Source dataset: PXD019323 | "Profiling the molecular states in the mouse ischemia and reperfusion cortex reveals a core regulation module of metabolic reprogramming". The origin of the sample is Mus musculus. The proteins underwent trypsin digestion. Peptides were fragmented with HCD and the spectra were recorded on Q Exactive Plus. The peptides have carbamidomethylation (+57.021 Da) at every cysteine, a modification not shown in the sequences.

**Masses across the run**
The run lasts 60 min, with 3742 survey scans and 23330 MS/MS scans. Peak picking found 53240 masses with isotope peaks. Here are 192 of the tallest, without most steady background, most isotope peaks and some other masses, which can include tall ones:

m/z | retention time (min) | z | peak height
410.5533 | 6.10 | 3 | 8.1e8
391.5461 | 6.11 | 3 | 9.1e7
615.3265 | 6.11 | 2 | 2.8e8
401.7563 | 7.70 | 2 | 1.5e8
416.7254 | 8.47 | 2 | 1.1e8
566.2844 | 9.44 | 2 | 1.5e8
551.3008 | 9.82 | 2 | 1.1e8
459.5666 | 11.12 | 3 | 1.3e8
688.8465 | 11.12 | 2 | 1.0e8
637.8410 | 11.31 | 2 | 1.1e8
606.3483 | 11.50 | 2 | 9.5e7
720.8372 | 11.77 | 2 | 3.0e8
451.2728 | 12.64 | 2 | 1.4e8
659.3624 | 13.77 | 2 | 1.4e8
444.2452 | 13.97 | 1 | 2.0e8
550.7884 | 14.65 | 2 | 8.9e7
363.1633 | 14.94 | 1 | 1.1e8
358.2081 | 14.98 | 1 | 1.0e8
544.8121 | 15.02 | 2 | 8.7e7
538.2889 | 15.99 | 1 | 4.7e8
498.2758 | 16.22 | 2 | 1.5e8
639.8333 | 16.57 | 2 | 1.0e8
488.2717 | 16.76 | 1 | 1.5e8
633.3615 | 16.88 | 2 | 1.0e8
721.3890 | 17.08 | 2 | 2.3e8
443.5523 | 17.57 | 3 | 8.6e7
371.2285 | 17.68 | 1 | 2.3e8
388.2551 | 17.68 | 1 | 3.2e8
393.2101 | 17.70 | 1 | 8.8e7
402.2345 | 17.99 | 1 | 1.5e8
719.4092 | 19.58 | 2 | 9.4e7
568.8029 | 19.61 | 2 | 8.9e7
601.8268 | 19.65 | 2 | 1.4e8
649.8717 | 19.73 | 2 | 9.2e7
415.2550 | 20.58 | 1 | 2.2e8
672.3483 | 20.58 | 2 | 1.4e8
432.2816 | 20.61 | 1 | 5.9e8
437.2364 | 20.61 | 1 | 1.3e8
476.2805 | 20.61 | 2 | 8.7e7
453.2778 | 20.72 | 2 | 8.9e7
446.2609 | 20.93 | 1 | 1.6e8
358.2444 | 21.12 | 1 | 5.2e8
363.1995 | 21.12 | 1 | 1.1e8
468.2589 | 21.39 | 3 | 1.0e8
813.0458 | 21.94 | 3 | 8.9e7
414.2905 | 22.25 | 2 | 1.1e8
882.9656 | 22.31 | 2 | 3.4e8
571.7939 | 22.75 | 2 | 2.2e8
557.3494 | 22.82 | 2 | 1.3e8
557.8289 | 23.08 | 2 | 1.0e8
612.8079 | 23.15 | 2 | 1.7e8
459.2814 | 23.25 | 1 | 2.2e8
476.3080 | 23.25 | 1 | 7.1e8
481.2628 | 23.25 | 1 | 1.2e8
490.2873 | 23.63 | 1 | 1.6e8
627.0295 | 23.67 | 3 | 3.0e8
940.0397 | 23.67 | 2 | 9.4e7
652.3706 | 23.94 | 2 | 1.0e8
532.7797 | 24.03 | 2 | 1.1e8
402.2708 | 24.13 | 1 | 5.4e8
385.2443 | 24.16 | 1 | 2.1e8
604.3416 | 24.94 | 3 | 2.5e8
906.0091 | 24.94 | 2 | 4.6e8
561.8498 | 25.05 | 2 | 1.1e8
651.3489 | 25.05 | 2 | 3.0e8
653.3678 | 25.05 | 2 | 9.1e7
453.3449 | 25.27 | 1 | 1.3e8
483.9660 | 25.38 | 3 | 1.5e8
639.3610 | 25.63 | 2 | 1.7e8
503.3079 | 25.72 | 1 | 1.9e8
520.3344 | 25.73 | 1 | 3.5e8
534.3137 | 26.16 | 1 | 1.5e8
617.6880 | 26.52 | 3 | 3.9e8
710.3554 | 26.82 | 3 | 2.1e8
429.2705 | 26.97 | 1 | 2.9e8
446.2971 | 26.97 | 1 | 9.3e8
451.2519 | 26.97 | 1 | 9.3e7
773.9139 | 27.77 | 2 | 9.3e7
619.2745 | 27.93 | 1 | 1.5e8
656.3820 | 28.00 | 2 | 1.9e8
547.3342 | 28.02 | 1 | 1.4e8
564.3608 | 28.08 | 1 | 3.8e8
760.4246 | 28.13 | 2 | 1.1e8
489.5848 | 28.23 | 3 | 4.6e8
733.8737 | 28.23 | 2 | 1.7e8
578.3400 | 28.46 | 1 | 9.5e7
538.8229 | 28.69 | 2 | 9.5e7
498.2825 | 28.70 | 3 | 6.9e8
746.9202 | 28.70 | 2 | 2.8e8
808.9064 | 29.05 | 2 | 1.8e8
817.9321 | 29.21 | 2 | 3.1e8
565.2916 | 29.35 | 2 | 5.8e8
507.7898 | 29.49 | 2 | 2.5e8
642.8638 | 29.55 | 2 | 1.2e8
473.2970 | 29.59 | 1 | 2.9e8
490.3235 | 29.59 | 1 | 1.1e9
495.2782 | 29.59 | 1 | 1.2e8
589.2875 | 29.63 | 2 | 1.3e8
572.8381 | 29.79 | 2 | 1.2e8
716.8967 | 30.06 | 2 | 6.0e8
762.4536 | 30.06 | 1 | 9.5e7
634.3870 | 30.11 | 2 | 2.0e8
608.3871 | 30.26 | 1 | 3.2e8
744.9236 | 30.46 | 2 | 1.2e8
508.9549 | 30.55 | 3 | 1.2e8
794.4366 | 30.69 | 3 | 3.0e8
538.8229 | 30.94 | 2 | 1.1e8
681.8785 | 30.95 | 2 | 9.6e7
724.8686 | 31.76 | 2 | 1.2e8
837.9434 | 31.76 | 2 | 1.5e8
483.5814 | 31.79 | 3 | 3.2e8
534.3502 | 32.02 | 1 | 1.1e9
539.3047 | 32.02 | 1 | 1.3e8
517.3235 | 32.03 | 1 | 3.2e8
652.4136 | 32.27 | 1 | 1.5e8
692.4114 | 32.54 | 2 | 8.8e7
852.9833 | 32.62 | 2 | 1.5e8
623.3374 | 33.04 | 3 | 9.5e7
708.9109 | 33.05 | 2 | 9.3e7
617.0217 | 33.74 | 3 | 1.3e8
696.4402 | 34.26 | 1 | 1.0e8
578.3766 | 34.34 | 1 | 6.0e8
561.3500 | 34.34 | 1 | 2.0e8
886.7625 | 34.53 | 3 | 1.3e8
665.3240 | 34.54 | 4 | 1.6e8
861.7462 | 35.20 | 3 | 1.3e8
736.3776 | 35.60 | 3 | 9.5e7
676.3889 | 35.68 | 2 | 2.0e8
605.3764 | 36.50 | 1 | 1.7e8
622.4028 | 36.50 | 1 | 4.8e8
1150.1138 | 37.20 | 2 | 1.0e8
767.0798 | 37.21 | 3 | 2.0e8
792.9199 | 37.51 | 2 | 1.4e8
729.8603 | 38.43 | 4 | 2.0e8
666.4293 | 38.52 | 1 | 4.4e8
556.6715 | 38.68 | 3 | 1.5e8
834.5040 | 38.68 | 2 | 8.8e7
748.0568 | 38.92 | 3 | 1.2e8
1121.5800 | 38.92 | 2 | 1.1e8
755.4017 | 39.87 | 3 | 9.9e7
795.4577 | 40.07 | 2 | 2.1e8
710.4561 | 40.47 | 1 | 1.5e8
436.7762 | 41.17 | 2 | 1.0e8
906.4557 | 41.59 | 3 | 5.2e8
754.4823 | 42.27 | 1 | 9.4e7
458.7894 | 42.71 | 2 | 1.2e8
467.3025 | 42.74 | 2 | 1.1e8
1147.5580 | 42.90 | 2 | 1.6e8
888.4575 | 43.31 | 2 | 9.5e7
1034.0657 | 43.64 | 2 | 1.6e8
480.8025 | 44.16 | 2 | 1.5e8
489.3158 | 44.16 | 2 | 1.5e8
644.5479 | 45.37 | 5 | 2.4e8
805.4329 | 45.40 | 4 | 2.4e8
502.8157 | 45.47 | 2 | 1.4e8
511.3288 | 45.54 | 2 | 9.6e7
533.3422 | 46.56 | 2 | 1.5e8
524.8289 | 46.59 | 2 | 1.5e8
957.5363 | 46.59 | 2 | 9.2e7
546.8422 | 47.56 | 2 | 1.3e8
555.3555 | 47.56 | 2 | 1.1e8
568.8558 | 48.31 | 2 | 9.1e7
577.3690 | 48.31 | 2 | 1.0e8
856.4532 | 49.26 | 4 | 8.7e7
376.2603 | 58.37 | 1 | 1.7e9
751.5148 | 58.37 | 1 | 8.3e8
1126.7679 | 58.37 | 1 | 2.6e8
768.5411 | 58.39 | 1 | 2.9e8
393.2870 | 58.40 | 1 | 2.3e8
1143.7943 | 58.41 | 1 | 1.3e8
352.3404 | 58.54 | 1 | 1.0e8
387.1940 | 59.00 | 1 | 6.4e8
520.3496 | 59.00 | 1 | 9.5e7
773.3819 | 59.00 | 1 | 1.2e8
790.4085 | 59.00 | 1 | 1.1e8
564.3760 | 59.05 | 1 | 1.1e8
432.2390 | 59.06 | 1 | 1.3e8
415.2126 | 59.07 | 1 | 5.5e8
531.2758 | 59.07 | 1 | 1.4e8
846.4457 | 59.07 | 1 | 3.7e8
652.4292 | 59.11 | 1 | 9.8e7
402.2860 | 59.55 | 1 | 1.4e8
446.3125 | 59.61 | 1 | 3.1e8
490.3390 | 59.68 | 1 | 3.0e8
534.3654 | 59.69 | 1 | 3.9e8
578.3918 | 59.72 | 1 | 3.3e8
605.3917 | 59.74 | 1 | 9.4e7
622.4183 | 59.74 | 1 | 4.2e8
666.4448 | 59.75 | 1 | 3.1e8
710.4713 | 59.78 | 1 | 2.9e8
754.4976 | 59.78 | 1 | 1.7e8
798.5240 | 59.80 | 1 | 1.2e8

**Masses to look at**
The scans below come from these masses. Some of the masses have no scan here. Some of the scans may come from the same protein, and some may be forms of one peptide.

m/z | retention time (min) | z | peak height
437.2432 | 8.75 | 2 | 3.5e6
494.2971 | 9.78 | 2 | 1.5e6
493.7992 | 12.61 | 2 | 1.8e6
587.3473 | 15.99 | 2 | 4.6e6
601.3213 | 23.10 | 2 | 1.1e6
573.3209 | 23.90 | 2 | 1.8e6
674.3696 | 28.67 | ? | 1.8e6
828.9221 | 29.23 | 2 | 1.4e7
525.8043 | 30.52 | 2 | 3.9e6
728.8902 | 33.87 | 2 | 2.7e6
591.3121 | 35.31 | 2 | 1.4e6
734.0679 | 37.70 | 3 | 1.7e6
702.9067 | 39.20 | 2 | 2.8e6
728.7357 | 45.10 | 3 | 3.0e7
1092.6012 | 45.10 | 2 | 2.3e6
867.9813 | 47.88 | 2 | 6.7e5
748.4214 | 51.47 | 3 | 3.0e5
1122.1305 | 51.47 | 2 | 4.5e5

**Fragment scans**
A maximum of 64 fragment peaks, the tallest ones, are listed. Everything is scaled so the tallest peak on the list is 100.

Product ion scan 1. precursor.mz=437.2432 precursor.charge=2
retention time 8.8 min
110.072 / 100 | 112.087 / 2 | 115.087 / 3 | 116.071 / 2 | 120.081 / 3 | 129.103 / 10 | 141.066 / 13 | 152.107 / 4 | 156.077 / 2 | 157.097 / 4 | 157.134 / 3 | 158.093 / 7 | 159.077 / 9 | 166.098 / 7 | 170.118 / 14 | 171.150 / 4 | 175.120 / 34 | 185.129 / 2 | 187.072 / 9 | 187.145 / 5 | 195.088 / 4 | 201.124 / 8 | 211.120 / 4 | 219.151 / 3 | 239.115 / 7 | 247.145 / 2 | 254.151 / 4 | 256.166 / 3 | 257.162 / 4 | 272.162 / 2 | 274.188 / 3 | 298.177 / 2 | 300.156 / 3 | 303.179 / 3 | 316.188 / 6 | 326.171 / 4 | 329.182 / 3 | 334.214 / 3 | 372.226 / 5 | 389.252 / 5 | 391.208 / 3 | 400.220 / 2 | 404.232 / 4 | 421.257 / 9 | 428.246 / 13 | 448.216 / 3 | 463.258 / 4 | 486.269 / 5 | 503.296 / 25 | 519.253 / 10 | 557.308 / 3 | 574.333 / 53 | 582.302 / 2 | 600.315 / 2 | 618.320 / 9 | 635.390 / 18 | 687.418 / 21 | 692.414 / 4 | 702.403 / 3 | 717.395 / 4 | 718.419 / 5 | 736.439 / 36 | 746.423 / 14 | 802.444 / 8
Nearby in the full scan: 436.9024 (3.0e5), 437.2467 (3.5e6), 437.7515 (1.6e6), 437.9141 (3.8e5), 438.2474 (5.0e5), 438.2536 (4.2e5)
Interpretation: ADLANK(hib)R
Est. probability: 0.90
Protein: Ras-related protein Rab-5B (Rab5b, P61021) (or a close relative)
What each peak is:
112.09	immonium R-NH3
158.09	y(1)-NH3
159.08	a(2)
175.12	y(1)
187.07	b(2)
272.16	a(3)
300.16	b(3)
372.23	y(2)-NH3
389.25	y(2)
400.22	int(ANK(hib))
486.27	y(3)-NH3
503.30	y(3)
557.31	y(4)-NH3
574.33	y(4)
687.42	y(5)
802.44	y(6)

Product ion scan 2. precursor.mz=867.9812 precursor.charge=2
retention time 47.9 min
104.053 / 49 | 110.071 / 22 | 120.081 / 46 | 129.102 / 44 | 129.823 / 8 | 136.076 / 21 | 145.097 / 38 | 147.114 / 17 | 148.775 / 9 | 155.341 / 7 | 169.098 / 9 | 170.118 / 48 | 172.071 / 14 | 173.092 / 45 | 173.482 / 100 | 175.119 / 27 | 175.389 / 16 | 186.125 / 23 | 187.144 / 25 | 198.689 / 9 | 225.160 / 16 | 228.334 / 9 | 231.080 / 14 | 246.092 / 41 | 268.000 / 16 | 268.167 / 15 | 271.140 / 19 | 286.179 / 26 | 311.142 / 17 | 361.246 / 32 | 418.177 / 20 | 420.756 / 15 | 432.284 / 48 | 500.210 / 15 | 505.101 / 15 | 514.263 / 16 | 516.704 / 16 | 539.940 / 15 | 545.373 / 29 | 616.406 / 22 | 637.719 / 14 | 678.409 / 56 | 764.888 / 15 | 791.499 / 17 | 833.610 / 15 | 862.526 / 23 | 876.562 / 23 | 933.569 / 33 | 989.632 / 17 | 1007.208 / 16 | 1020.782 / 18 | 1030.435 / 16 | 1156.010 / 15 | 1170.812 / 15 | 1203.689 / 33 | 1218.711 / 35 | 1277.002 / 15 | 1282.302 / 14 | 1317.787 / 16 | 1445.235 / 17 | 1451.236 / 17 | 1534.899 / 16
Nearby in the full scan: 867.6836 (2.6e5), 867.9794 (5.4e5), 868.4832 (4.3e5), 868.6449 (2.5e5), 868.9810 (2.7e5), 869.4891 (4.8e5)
Interpretation: TAMNVNDLFLAIAK(hib)K
Est. probability: 0.90
Protein: Ras-related protein Rab-5B (Rab5b, P61021)
What each peak is:
104.05	immonium M
120.08	immonium F
129.10	y(1)-H2O
145.10	a(2)
147.11	y(1)
173.09	b(2)
361.25	y(2)
418.18	b(4)
432.28	y(3)
500.21	b(5)-NH3
545.37	y(4)
616.41	y(5)
876.56	y(7)
989.63	y(8)
1218.71	y(10)
1317.79	y(11)

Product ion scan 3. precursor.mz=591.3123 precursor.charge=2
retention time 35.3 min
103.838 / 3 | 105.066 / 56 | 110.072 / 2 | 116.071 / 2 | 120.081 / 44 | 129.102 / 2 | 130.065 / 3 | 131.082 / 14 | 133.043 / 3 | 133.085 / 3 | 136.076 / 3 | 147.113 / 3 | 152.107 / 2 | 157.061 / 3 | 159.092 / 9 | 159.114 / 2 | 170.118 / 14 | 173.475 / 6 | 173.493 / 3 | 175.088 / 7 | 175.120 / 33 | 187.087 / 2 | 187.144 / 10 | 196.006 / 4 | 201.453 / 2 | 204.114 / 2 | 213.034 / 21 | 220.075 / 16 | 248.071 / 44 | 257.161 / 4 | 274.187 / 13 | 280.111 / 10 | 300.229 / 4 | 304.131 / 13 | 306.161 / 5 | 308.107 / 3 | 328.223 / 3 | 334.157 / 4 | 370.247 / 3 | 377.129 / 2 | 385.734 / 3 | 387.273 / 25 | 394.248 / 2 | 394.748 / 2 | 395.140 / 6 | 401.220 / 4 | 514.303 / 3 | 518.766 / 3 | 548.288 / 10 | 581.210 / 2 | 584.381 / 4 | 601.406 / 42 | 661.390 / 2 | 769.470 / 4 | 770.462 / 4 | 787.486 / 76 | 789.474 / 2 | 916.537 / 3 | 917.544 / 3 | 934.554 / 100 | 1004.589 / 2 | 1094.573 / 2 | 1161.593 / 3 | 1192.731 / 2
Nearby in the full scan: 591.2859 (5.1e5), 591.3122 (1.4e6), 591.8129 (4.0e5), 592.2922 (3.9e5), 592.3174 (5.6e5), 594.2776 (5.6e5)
Interpretation: SCFWK(hib)LVR
Est. probability: 0.90
Protein: Microtubule-associated protein 1A (Map1a, Q9QYR6)
What each peak is:
120.08	immonium F
133.04	immonium C(cam)
159.09	immonium W
175.12	y(1)
220.08	a(2)
248.07	b(2)
257.16	y(2)-NH3
274.19	y(2)
280.11	int(CF-CO)
300.23	int(K(hib)L-CO)
306.16	int(FW-CO)
308.11	int(CF)
328.22	int(K(hib)L)
334.16	int(FW)
370.25	y(3)-NH3
377.13	b(3)-H2O
385.73	y(5)-NH3++
387.27	y(3)
394.25	y(5)++
395.14	b(3)
401.22	int(WK(hib))
514.30	int(WK(hib)L)
548.29	int(FWK(hib))
584.38	y(4)-NH3
601.41	y(4)
770.46	y(5)-NH3
787.49	y(5)
934.55	y(6)

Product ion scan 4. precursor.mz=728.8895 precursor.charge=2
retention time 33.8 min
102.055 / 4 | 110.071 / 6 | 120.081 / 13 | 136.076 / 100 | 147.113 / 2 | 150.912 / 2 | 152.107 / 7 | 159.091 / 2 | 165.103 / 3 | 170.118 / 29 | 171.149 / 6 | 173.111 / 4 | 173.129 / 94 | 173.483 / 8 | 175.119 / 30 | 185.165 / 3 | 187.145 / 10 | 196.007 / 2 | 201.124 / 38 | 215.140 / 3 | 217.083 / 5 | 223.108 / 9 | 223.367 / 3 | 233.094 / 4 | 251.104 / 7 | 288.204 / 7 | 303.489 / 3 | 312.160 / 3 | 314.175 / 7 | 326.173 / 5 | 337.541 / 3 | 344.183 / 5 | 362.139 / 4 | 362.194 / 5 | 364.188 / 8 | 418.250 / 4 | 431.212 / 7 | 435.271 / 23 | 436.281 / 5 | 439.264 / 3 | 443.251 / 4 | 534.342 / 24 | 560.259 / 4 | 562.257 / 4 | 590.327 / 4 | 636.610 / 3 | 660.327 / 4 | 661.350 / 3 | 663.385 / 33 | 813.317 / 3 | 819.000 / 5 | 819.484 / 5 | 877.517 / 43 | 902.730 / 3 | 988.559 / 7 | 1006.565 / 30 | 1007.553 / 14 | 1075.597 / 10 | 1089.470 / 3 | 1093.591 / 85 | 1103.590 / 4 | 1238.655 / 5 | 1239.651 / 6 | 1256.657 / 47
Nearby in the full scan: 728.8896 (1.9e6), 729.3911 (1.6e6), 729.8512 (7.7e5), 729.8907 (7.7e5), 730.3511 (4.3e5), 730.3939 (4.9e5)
Interpretation: SLYSEK(hib)EVFIR
Est. probability: 0.90
Protein: Heat shock protein 75 kDa, mitochondrial (Trap1, Q9CQN1)
What each peak is:
102.06	immonium E
120.08	immonium F
136.08	immonium Y
173.13	a(2)
175.12	y(1)
201.12	b(2)
217.08	int(SE)
223.11	int(YS-CO)
233.09	int(YS-H2O)
251.10	int(YS)
288.20	y(2)
326.17	int(EK(hib)-H2O)
344.18	int(EK(hib))
364.19	b(3)
418.25	y(3)-NH3
431.21	int(SEK(hib))
435.27	y(3)
439.26	y(6)++
443.25	int(K(hib)EV)
534.34	y(4)
560.26	int(SEK(hib)E)
562.26	b(5)-H2O
663.39	y(5)
877.52	y(6)
1006.57	y(7)
1093.59	y(8)
1238.66	y(9)-H2O
1239.65	y(9)-H2O 13C
1256.66	y(9)

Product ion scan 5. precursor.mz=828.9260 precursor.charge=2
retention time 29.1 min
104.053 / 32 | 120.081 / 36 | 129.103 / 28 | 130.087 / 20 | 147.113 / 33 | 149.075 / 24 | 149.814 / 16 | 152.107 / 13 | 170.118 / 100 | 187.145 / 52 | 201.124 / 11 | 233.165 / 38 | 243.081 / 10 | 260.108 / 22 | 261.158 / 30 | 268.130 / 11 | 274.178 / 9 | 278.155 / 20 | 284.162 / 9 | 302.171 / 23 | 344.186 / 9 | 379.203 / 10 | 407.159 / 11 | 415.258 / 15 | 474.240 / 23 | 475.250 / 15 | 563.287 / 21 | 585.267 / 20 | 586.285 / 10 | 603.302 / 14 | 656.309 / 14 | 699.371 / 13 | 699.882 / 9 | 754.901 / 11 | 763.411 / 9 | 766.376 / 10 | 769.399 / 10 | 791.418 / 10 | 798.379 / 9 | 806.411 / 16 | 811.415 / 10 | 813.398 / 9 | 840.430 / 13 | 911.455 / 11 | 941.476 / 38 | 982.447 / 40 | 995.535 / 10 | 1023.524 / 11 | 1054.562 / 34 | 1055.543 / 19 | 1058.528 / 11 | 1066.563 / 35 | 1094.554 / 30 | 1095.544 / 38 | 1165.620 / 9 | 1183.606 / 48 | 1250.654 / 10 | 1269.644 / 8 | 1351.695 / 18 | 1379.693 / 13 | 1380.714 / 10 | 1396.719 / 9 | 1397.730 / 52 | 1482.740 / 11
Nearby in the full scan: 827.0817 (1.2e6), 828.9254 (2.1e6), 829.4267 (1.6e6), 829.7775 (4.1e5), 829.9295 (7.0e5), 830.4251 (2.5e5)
Interpretation: FLSK(hib)LSEYQDVNK
Est. probability: 0.90
Protein: Rho GTPase-activating protein 44 (Arhgap44, Q5SSM3)
What each peak is:
120.08	immonium F
129.10	y(1)-H2O
130.09	y(1)-NH3
147.11	y(1)
233.17	a(2)
261.16	b(2)
407.16	int(YQD)
415.26	int(LSK(hib))
475.25	y(4)
586.29	y(5)-NH3
603.30	y(5)
766.38	y(6)
982.45	y(8)
1054.56	b(8)
1095.54	y(9)
1379.69	b(11)-NH3
1396.72	b(11)

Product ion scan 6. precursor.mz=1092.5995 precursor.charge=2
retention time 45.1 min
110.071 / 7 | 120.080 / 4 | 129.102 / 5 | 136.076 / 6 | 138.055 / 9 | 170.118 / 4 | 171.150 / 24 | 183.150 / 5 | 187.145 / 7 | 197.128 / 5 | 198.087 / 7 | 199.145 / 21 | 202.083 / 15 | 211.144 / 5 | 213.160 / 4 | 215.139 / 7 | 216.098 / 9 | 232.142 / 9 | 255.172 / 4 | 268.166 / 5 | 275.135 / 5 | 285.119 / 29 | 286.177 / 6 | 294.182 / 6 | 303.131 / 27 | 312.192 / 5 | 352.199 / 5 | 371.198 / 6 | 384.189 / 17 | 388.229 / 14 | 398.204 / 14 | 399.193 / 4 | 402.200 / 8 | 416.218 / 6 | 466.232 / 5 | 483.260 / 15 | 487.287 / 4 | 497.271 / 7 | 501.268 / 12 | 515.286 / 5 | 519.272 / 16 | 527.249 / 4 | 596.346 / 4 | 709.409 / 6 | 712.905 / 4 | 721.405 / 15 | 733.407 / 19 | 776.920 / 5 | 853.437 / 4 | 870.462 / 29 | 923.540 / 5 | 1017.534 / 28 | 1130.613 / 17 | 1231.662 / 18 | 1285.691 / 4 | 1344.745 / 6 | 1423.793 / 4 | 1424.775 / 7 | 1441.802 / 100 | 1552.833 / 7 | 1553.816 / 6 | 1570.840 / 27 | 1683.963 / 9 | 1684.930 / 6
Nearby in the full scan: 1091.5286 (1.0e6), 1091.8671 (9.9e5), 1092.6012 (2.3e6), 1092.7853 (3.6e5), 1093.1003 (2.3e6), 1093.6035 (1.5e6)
Interpretation: VVSNTIEPLTLFHK(hib)MGVGR
Est. probability: 0.90
Protein: Microtubule-associated protein 1A (Map1a, Q9QYR6)
What each peak is:
110.07	immonium H
120.08	immonium F
171.15	a(2)
183.15	int(PL-CO)
187.15	int(TI-CO)
197.13	int(TI-H2O)
198.09	int(NT-H2O)
199.15	b(2)
202.08	int(SN)
211.14	int(PL)
215.14	int(TI)
216.10	int(NT)
232.14	y(2)
268.17	b(3)-H2O
285.12	int(SNT-H2O)
286.18	b(3)
294.18	int(PLT-H2O)
303.13	int(SNT)
312.19	int(PLT)
352.20	int(HK(hib))
388.23	y(4)
402.20	int(VSNT)
416.22	int(SNTI)
483.26	b(5)-H2O
501.27	b(5)
519.27	y(5)
596.35	b(6)-H2O
709.41	int(PLTLFH)
721.41	y(12)++
733.41	y(6)
776.92	y(13)-H2O++
853.44	y(7)-NH3
870.46	y(7)
1017.53	y(8)
1130.61	y(9)
1231.66	y(10)
1344.75	y(11)
1423.79	y(12)-H2O
1424.78	y(12)-NH3
1441.80	y(12)
1552.83	y(13)-H2O
1553.82	y(13)-NH3
1570.84	y(13)

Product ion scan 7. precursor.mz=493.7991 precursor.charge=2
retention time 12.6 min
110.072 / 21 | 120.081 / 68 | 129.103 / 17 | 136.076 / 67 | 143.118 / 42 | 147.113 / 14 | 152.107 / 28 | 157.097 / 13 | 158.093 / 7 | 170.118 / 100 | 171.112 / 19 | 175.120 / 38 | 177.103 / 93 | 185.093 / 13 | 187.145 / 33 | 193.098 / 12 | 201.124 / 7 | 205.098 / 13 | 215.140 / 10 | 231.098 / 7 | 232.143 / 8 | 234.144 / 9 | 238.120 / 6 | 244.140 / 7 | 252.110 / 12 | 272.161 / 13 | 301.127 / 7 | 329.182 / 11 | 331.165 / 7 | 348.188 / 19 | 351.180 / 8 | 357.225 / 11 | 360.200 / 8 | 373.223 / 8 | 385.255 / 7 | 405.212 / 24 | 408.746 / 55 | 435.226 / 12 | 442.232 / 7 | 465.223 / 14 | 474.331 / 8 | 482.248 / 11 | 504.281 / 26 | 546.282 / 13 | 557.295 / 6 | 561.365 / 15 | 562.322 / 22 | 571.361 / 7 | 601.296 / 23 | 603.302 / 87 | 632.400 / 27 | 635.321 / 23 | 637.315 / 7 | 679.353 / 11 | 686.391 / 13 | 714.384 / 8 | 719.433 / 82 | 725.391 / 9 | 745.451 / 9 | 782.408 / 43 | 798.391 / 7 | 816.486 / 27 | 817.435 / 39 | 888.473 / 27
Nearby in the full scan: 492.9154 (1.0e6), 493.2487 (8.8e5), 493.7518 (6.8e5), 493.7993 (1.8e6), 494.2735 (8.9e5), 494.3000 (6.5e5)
Interpretation: VAPSASK(hib)LK
Est. probability: 0.90
Protein: Rho GTPase-activating protein 44 (Arhgap44, Q5SSM3)
What each peak is:
129.10	y(1)-H2O
143.12	a(2)
147.11	y(1)
171.11	b(2)
408.75	y(7)++
474.33	y(3)
557.30	int(PSASK(hib))
561.37	y(4)
632.40	y(5)
719.43	y(6)
816.49	y(7)

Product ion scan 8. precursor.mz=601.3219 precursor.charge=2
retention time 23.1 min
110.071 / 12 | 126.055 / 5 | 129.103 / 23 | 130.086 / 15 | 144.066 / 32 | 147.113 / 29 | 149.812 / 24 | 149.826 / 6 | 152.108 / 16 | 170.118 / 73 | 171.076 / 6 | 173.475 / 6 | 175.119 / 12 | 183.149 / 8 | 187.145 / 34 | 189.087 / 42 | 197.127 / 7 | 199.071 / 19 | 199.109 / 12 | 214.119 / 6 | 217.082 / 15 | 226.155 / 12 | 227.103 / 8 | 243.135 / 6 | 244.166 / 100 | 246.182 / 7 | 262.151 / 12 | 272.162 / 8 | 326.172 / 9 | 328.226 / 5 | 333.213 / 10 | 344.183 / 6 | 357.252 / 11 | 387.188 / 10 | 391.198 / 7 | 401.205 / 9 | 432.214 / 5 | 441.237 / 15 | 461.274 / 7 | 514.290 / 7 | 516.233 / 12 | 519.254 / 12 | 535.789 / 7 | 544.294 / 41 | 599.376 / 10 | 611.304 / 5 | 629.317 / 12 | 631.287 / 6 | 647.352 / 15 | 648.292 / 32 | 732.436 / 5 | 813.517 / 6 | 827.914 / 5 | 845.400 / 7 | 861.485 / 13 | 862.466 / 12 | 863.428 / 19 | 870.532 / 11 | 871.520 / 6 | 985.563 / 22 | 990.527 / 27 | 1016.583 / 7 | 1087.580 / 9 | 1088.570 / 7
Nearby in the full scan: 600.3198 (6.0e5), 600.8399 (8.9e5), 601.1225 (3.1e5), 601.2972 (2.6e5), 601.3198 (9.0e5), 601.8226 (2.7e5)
Interpretation: DTDGK(hib)ELLPK
Est. probability: 0.90
Protein: 6-phosphogluconate dehydrogenase, decarboxylating (Pgd, Q9DCD0)
What each peak is:
129.10	y(1)-H2O
130.09	y(1)-NH3
147.11	y(1)
189.09	a(2)
199.07	b(2)-H2O
217.08	b(2)
226.16	y(2)-H2O
244.17	y(2)
357.25	y(3)
387.19	int(DGK(hib))
401.21	int(GK(hib)E)
514.29	int(GK(hib)EL)
516.23	int(DGK(hib)E)
519.25	b(9)-H2O++
599.38	y(5)
813.52	y(6)
845.40	b(7)
870.53	y(7)
985.56	y(8)

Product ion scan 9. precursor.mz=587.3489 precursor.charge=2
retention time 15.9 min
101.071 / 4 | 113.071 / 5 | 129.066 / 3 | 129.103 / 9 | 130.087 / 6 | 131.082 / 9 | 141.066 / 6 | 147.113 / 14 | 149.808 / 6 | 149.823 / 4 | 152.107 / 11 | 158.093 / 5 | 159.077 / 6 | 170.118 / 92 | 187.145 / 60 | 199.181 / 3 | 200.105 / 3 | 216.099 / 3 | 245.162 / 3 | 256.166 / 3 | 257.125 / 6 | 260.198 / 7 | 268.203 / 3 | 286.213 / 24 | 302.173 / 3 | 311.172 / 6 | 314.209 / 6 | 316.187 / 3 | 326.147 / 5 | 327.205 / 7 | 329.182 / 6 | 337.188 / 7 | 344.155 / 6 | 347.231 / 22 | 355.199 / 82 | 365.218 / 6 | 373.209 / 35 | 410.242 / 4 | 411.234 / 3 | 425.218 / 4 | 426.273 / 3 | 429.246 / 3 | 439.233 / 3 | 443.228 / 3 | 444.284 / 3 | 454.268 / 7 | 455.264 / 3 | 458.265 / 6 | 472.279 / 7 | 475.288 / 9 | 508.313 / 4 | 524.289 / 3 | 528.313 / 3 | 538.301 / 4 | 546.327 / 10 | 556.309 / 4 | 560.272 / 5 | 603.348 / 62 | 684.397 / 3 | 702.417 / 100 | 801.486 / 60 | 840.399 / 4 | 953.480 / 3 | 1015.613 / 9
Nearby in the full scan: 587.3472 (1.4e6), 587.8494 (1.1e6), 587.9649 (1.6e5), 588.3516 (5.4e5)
Interpretation: GTK(hib)VVGAQSLK
Est. probability: 0.90
Protein: 6-phosphogluconate dehydrogenase, decarboxylating (Pgd, Q9DCD0)
What each peak is:
101.07	immonium Q
129.07	int(GA)
129.10	y(1)-H2O
130.09	y(1)-NH3
131.08	a(2)
141.07	b(2)-H2O
147.11	y(1)
159.08	b(2)
200.11	int(AQ)
216.10	int(QS)
256.17	int(VVG)
257.13	int(GAQ)
260.20	y(2)
286.21	int(K(hib)V-CO)
311.17	int(QSL-H2O)
314.21	int(K(hib)V)
316.19	int(TK(hib))
327.21	int(VVGA)
329.18	int(QSL)
344.16	int(GAQS)
347.23	y(3)
355.20	b(3)-H2O
373.21	b(3)
444.28	a(4)
454.27	b(4)-H2O
458.27	y(4)-NH3
472.28	b(4)
475.29	y(4)
508.31	y(9)++
528.31	y(5)-H2O
546.33	y(5)
603.35	y(6)
702.42	y(7)
801.49	y(8)
1015.61	y(9)

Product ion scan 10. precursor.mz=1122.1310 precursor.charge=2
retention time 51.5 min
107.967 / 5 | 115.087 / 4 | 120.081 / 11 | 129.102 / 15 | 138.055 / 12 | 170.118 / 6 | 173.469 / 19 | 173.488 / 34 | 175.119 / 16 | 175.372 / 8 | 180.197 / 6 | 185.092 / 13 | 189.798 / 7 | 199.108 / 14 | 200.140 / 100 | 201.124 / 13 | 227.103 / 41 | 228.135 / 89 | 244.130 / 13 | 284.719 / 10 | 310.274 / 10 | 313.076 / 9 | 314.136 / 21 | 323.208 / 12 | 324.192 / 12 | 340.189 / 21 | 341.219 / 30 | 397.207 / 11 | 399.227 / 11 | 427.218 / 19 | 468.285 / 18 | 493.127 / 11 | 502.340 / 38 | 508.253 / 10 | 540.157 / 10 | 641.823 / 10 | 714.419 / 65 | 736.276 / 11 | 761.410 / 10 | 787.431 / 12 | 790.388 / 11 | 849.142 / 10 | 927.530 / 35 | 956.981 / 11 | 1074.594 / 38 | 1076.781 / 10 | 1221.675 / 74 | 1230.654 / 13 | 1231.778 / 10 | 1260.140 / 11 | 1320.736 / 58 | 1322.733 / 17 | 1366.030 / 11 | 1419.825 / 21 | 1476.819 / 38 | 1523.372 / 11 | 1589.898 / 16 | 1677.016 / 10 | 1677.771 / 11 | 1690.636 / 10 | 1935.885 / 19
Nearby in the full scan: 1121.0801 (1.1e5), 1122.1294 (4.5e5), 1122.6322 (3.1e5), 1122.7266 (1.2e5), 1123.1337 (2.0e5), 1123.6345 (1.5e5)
Interpretation: NLISPELGVVFFNVPDK(hib)LR
Est. probability: 0.90
Protein: Microtubule-associated protein 1A (Map1a, Q9QYR6)
What each peak is:
120.08	immonium F
175.12	y(1)
185.09	int(SP)
199.11	int(PE-CO)
200.14	a(2)
201.12	int(IS)
227.10	int(PE)
228.14	b(2)
314.14	int(SPE)
323.21	b(3)-H2O
324.19	b(3)-NH3
340.19	int(PEL)
341.22	b(3)
397.21	int(PELG)
399.23	int(ELGV)
427.22	int(PDK(hib))
502.34	y(3)
508.25	int(VFFN)
714.42	y(5)
927.53	y(7)
1074.59	y(8)
1221.68	y(9)
1320.74	y(10)
1419.83	y(11)
1476.82	y(12)
1589.90	y(13)

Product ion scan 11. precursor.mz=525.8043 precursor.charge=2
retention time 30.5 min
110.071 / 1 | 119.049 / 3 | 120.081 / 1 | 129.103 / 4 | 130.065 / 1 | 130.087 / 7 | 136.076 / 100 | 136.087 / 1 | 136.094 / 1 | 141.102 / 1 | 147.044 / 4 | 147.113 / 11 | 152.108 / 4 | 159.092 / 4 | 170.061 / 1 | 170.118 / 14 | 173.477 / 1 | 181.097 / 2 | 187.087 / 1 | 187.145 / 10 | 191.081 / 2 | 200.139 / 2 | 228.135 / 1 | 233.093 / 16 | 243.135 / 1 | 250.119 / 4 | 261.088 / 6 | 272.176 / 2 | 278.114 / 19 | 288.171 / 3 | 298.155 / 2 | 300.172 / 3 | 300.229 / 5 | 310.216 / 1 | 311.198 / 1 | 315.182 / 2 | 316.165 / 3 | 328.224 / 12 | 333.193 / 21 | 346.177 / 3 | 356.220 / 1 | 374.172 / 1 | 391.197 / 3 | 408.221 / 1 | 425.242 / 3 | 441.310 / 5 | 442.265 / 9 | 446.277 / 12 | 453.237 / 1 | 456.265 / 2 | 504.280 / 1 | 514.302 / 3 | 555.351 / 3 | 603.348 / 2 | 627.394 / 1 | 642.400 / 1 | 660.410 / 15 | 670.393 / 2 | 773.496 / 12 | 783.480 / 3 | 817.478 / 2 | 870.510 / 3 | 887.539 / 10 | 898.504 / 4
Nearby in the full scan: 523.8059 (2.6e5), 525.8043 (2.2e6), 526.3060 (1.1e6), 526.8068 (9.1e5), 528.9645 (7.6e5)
Interpretation: YNIK(hib)LWK
Est. probability: 0.90
Protein: Serine/threonine-protein phosphatase PP1-alpha catalytic subunit (Ppp1ca, P62137) (or a close relative)
What each peak is:
129.10	y(1)-H2O
130.09	y(1)-NH3
136.08	immonium Y
147.11	y(1)
159.09	immonium W
200.14	int(NI-CO)
228.14	int(NI)
250.12	a(2)
261.09	b(2)-NH3
272.18	int(LW-CO)
278.11	b(2)
300.17	int(LW)
300.23	int(IK(hib)-CO)
315.18	y(2)-H2O
316.17	y(2)-NH3
328.22	int(IK(hib))
333.19	y(2)
374.17	b(3)-NH3
391.20	b(3)
441.31	int(IK(hib)L)
442.27	int(NIK(hib))
446.28	y(3)
514.30	int(K(hib)LW)
555.35	int(NIK(hib)L)
642.40	y(4)-H2O
660.41	y(4)
773.50	y(5)
870.51	y(6)-NH3
887.54	y(6)

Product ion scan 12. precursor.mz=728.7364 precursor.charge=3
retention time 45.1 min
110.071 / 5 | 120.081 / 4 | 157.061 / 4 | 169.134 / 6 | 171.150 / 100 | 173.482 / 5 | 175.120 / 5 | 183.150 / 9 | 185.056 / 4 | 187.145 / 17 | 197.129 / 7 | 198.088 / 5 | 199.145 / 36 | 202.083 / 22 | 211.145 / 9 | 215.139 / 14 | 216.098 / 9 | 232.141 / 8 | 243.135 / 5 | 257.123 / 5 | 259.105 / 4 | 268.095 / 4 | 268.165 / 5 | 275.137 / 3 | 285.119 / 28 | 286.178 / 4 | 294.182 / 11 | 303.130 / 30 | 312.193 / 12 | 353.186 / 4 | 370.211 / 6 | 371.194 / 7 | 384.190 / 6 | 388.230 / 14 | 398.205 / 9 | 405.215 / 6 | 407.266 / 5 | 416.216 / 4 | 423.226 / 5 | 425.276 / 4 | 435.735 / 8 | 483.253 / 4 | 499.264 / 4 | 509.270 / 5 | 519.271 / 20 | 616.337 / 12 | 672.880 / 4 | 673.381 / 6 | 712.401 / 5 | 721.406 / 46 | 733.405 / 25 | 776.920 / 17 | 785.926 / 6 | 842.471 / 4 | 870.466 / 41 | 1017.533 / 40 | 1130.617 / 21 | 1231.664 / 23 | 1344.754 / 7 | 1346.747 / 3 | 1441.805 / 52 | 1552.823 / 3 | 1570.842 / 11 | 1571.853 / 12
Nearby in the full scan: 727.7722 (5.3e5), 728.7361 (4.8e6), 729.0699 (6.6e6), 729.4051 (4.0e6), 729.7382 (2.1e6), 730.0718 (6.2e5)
Same neutral mass as scan 6, at another charge and at about the same time. Recurring here: scan 6's y(7), y(8), y(9), y(10), y(11), y(12), y(12)++ and y(13).
Interpretation: VVSNTIEPLTLFHK(hib)MGVGR
Est. probability: 0.90
Protein: Microtubule-associated protein 1A (Map1a, Q9QYR6)
What each peak is:
110.07	immonium H
120.08	immonium F
171.15	a(2)
175.12	y(1)
183.15	int(PL-CO)
187.15	int(TI-CO)
197.13	int(TI-H2O)
198.09	int(NT-H2O)
199.15	b(2)
202.08	int(SN)
211.15	int(PL)
215.14	int(TI)
216.10	int(NT)
232.14	y(2)
243.14	int(IE)
268.17	b(3)-H2O
285.12	int(SNT-H2O)
286.18	b(3)
294.18	int(PLT-H2O)
303.13	int(SNT)
312.19	int(PLT)
388.23	y(4)
416.22	int(SNTI)
425.28	int(PLTL)
435.74	y(7)++
483.25	b(5)-H2O
509.27	y(8)++
519.27	y(5)
616.34	y(10)++
672.88	y(11)++
673.38	y(11)++ 13C
712.40	y(12)-H2O++
721.41	y(12)++
733.41	y(6)
776.92	y(13)-H2O++
785.93	y(13)++
842.47	y(14)++
870.47	y(7)
1017.53	y(8)
1130.62	y(9)
1231.66	y(10)
1344.75	y(11)
1441.81	y(12)
1552.82	y(13)-H2O
1570.84	y(13)
1571.85	y(13) 13C

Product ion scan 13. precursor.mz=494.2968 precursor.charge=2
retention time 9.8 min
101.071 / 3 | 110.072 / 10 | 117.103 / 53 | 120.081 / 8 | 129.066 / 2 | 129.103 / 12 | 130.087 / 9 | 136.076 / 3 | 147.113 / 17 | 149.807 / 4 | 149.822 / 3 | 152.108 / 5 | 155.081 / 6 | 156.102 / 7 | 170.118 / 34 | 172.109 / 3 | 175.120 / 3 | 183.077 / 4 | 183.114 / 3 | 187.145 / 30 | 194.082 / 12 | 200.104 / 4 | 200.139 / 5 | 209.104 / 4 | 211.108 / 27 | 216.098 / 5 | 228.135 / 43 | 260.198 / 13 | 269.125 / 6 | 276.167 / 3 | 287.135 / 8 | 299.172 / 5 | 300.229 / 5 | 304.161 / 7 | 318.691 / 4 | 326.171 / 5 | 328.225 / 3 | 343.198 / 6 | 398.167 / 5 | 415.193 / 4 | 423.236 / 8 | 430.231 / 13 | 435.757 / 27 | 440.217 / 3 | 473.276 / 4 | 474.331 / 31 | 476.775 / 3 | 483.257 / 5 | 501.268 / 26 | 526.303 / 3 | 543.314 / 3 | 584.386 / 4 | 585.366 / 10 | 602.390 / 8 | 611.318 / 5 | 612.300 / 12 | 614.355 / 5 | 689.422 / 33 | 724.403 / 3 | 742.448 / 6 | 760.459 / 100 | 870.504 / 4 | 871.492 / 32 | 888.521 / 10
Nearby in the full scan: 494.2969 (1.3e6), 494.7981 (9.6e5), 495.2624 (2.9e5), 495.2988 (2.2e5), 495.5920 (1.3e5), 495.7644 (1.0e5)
Interpretation: VQASQK(hib)LK
Est. probability: 0.90
Protein: 6-phosphogluconate dehydrogenase, decarboxylating (Pgd, Q9DCD0)
What each peak is:
101.07	immonium Q
129.10	y(1)-H2O
130.09	y(1)-NH3
147.11	y(1)
172.11	int(QA-CO)
200.10	int(QA)
200.14	a(2)
211.11	b(2)-NH3
216.10	int(SQ)
228.14	b(2)
260.20	y(2)
269.13	int(QAS-H2O)
287.14	int(QAS)
299.17	b(3)
300.23	int(K(hib)L-CO)
328.23	int(K(hib)L)
343.20	int(QK(hib))
415.19	int(QASQ)
430.23	int(SQK(hib))
435.76	y(7)-H2O++
474.33	y(3)
501.27	int(ASQK(hib))
543.31	int(SQK(hib)L)
585.37	y(4)-NH3
602.39	y(4)
689.42	y(5)
742.45	y(6)-H2O
760.46	y(6)
870.50	y(7)-H2O
871.49	y(7)-NH3
888.52	y(7)

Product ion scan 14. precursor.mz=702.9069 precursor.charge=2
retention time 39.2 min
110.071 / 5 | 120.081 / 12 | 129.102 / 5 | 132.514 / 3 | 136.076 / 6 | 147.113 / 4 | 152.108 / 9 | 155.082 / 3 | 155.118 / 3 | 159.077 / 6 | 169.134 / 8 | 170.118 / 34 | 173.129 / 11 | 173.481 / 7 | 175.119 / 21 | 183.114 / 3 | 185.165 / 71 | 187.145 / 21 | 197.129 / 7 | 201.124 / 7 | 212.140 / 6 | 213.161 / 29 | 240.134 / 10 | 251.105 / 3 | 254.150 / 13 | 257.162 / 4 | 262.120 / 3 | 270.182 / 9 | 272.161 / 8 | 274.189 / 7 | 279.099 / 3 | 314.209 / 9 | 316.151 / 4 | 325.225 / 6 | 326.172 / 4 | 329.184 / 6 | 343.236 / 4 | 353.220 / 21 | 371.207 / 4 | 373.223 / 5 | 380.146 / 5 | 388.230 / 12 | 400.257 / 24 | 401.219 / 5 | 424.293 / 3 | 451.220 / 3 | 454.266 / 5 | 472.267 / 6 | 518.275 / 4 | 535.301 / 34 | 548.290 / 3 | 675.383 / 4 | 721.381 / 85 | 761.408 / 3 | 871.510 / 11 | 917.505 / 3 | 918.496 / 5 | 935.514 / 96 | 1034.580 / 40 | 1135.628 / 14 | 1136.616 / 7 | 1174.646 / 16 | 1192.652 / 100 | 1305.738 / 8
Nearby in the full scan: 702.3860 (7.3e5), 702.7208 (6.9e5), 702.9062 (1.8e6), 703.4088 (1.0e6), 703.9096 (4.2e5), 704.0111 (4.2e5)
Interpretation: VLGTVK(hib)WFNVR
Est. probability: 0.90
Protein: Y-box-binding protein 1 (Ybx1, P62960) (or a close relative)
What each peak is:
120.08	immonium F
159.08	int(GT)
173.13	int(TV-CO)
175.12	y(1)
183.11	int(TV-H2O)
185.17	a(2)
201.12	int(TV)
213.16	b(2)
254.15	int(LGT-H2O)
257.16	y(2)-NH3
262.12	int(FN)
270.18	b(3)
272.16	int(LGT)
274.19	y(2)
314.21	int(VK(hib))
353.22	b(4)-H2O
371.21	y(3)-NH3
373.22	int(K(hib)W-CO)
388.23	y(3)
401.22	int(K(hib)W)
518.28	y(4)-NH3
535.30	y(4)
548.29	int(K(hib)WF)
721.38	y(5)
935.51	y(6)
1034.58	y(7)
1135.63	y(8)
1174.65	y(9)-H2O
1192.65	y(9)
1305.74	y(10)

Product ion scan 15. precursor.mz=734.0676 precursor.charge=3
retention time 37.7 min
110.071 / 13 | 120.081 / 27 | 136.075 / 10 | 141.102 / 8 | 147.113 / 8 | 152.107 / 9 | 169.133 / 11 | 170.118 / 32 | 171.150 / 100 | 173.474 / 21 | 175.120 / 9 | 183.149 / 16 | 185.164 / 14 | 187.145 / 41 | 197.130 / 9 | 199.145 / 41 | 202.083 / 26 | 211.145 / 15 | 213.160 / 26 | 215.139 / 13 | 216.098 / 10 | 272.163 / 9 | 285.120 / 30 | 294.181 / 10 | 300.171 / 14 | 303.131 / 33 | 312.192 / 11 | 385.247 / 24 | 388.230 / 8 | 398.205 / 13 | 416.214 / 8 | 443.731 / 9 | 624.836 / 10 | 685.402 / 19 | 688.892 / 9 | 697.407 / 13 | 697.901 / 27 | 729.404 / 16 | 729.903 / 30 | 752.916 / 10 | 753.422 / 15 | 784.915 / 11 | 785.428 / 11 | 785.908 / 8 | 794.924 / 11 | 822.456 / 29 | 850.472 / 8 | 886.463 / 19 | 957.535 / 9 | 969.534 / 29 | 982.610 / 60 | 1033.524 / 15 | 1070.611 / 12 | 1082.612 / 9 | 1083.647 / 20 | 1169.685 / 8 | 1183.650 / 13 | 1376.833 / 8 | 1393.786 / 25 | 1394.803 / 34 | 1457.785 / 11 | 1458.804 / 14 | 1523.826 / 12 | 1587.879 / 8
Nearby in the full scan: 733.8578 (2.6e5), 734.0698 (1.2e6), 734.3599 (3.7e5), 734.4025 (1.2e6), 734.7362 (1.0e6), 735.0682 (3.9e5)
Interpretation: VVSNTIEPLTLFHK(hib)M(ox)GVGR
Est. probability: 0.40
Protein: Microtubule-associated protein 1A (Map1a, Q9QYR6), if the peptide is right
What each peak is:
110.07	immonium H
120.08	immonium F
171.15	a(2)
175.12	y(1)
199.15	b(2)
285.12	int(SNT-H2O)
294.18	int(PLT-H2O)
303.13	int(SNT)
312.19	int(PLT)
388.23	y(4)
416.21	int(SNTI)
443.73	y(7)++
685.40	y(6)-CH4SO
697.41	y(12)-CH4SO++
729.40	y(12)++
784.92	y(13)-H2O++
822.46	y(7)-CH4SO
850.47	y(14)++
886.46	y(7)
969.53	y(8)-CH4SO
1033.52	y(8)
1082.61	y(9)-CH4SO
1457.79	y(12)

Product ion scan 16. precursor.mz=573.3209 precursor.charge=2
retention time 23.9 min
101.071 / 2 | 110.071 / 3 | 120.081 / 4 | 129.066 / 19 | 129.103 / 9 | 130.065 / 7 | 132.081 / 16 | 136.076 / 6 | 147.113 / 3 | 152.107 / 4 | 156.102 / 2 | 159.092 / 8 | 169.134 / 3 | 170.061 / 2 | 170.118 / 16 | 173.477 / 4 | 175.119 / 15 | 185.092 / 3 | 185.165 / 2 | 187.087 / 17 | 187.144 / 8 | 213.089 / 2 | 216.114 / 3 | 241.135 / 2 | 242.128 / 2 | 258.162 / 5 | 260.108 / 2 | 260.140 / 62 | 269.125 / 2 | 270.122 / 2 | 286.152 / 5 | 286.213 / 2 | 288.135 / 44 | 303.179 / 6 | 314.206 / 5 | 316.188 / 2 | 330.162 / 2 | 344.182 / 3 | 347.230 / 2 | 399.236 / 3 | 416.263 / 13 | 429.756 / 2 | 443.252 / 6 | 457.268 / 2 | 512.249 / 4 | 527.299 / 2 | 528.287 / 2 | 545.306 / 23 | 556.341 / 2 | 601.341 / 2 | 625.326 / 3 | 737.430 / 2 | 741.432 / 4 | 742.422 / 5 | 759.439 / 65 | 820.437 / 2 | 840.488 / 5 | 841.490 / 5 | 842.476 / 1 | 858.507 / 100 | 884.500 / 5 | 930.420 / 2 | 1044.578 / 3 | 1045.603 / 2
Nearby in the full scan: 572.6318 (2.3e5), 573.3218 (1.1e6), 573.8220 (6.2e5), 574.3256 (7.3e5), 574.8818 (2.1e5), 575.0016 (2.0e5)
Interpretation: TWVK(hib)ELQR
Est. probability: 0.90
Protein: Ras-related protein Rab-5B (Rab5b, P61021)
What each peak is:
101.07	immonium Q
159.09	immonium W
175.12	y(1)
260.14	a(2)
270.12	b(2)-H2O
286.15	y(2)-NH3
286.21	int(VK(hib)-CO)
288.14	b(2)
303.18	y(2)
314.21	int(VK(hib))
316.19	int(K(hib)E-CO)
344.18	int(K(hib)E)
399.24	y(3)-NH3
416.26	y(3)
429.76	y(6)++
443.25	int(VK(hib)E)
457.27	int(K(hib)EL)
527.30	y(4)-H2O
545.31	y(4)
601.34	b(4)
741.43	y(5)-H2O
759.44	y(5)
840.49	y(6)-H2O
841.49	y(6)-H2O 13C
858.51	y(6)
1044.58	y(7)

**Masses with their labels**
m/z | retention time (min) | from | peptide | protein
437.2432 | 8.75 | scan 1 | ADLANK(hib)R | Rab5b (or a close relative)
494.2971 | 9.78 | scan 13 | VQASQK(hib)LK | Pgd
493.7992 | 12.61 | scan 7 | VAPSASK(hib)LK | Arhgap44
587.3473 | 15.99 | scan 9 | GTK(hib)VVGAQSLK | Pgd
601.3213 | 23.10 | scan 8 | DTDGK(hib)ELLPK | Pgd
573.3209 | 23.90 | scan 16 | TWVK(hib)ELQR | Rab5b
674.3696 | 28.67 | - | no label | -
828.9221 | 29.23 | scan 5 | FLSK(hib)LSEYQDVNK | Arhgap44
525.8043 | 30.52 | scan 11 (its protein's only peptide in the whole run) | YNIK(hib)LWK | Ppp1ca (or a close relative) (rests on one peptide)
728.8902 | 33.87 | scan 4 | SLYSEK(hib)EVFIR | Trap1
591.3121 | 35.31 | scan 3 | SCFWK(hib)LVR | Map1a
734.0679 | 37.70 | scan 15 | VVSNTIEPLTLFHK(hib)M(ox)GVGR (only a guess) | Map1a, if the peptide is right
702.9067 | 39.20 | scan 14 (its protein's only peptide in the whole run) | VLGTVK(hib)WFNVR | Ybx1 (or a close relative) (rests on one peptide)
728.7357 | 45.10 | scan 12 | VVSNTIEPLTLFHK(hib)MGVGR | Map1a
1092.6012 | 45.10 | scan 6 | VVSNTIEPLTLFHK(hib)MGVGR | Map1a
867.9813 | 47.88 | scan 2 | TAMNVNDLFLAIAK(hib)K | Rab5b
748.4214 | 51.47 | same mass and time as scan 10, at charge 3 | NLISPELGVVFFNVPDK(hib)LR | Map1a
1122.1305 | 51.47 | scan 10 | NLISPELGVVFFNVPDK(hib)LR | Map1a

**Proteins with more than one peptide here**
- Scans 1, 2 and 16: 3 peptides of Ras-related protein Rab-5B (Rab5b, P61021). These scans cover residues 113-120, 135-141 and 166-180 of its 215 residues. 1 of the peptides could also come from a close relative.
- Scans 3, 6, 10 and 12: 3 peptides of Microtubule-associated protein 1A (Map1a, Q9QYR6). These scans cover residues 70-77, 126-144 and 179-197 of its 2776 residues. Scan 15 may belong here too.
- Scans 5 and 7: 2 peptides of Rho GTPase-activating protein 44 (Arhgap44, Q5SSM3). These scans cover residues 292-300 and 384-396 of its 814 residues.
- Scans 8, 9 and 13: 3 peptides of 6-phosphogluconate dehydrogenase, decarboxylating (Pgd, Q9DCD0). These scans cover residues 49-59, 244-253 and 298-305 of its 483 residues.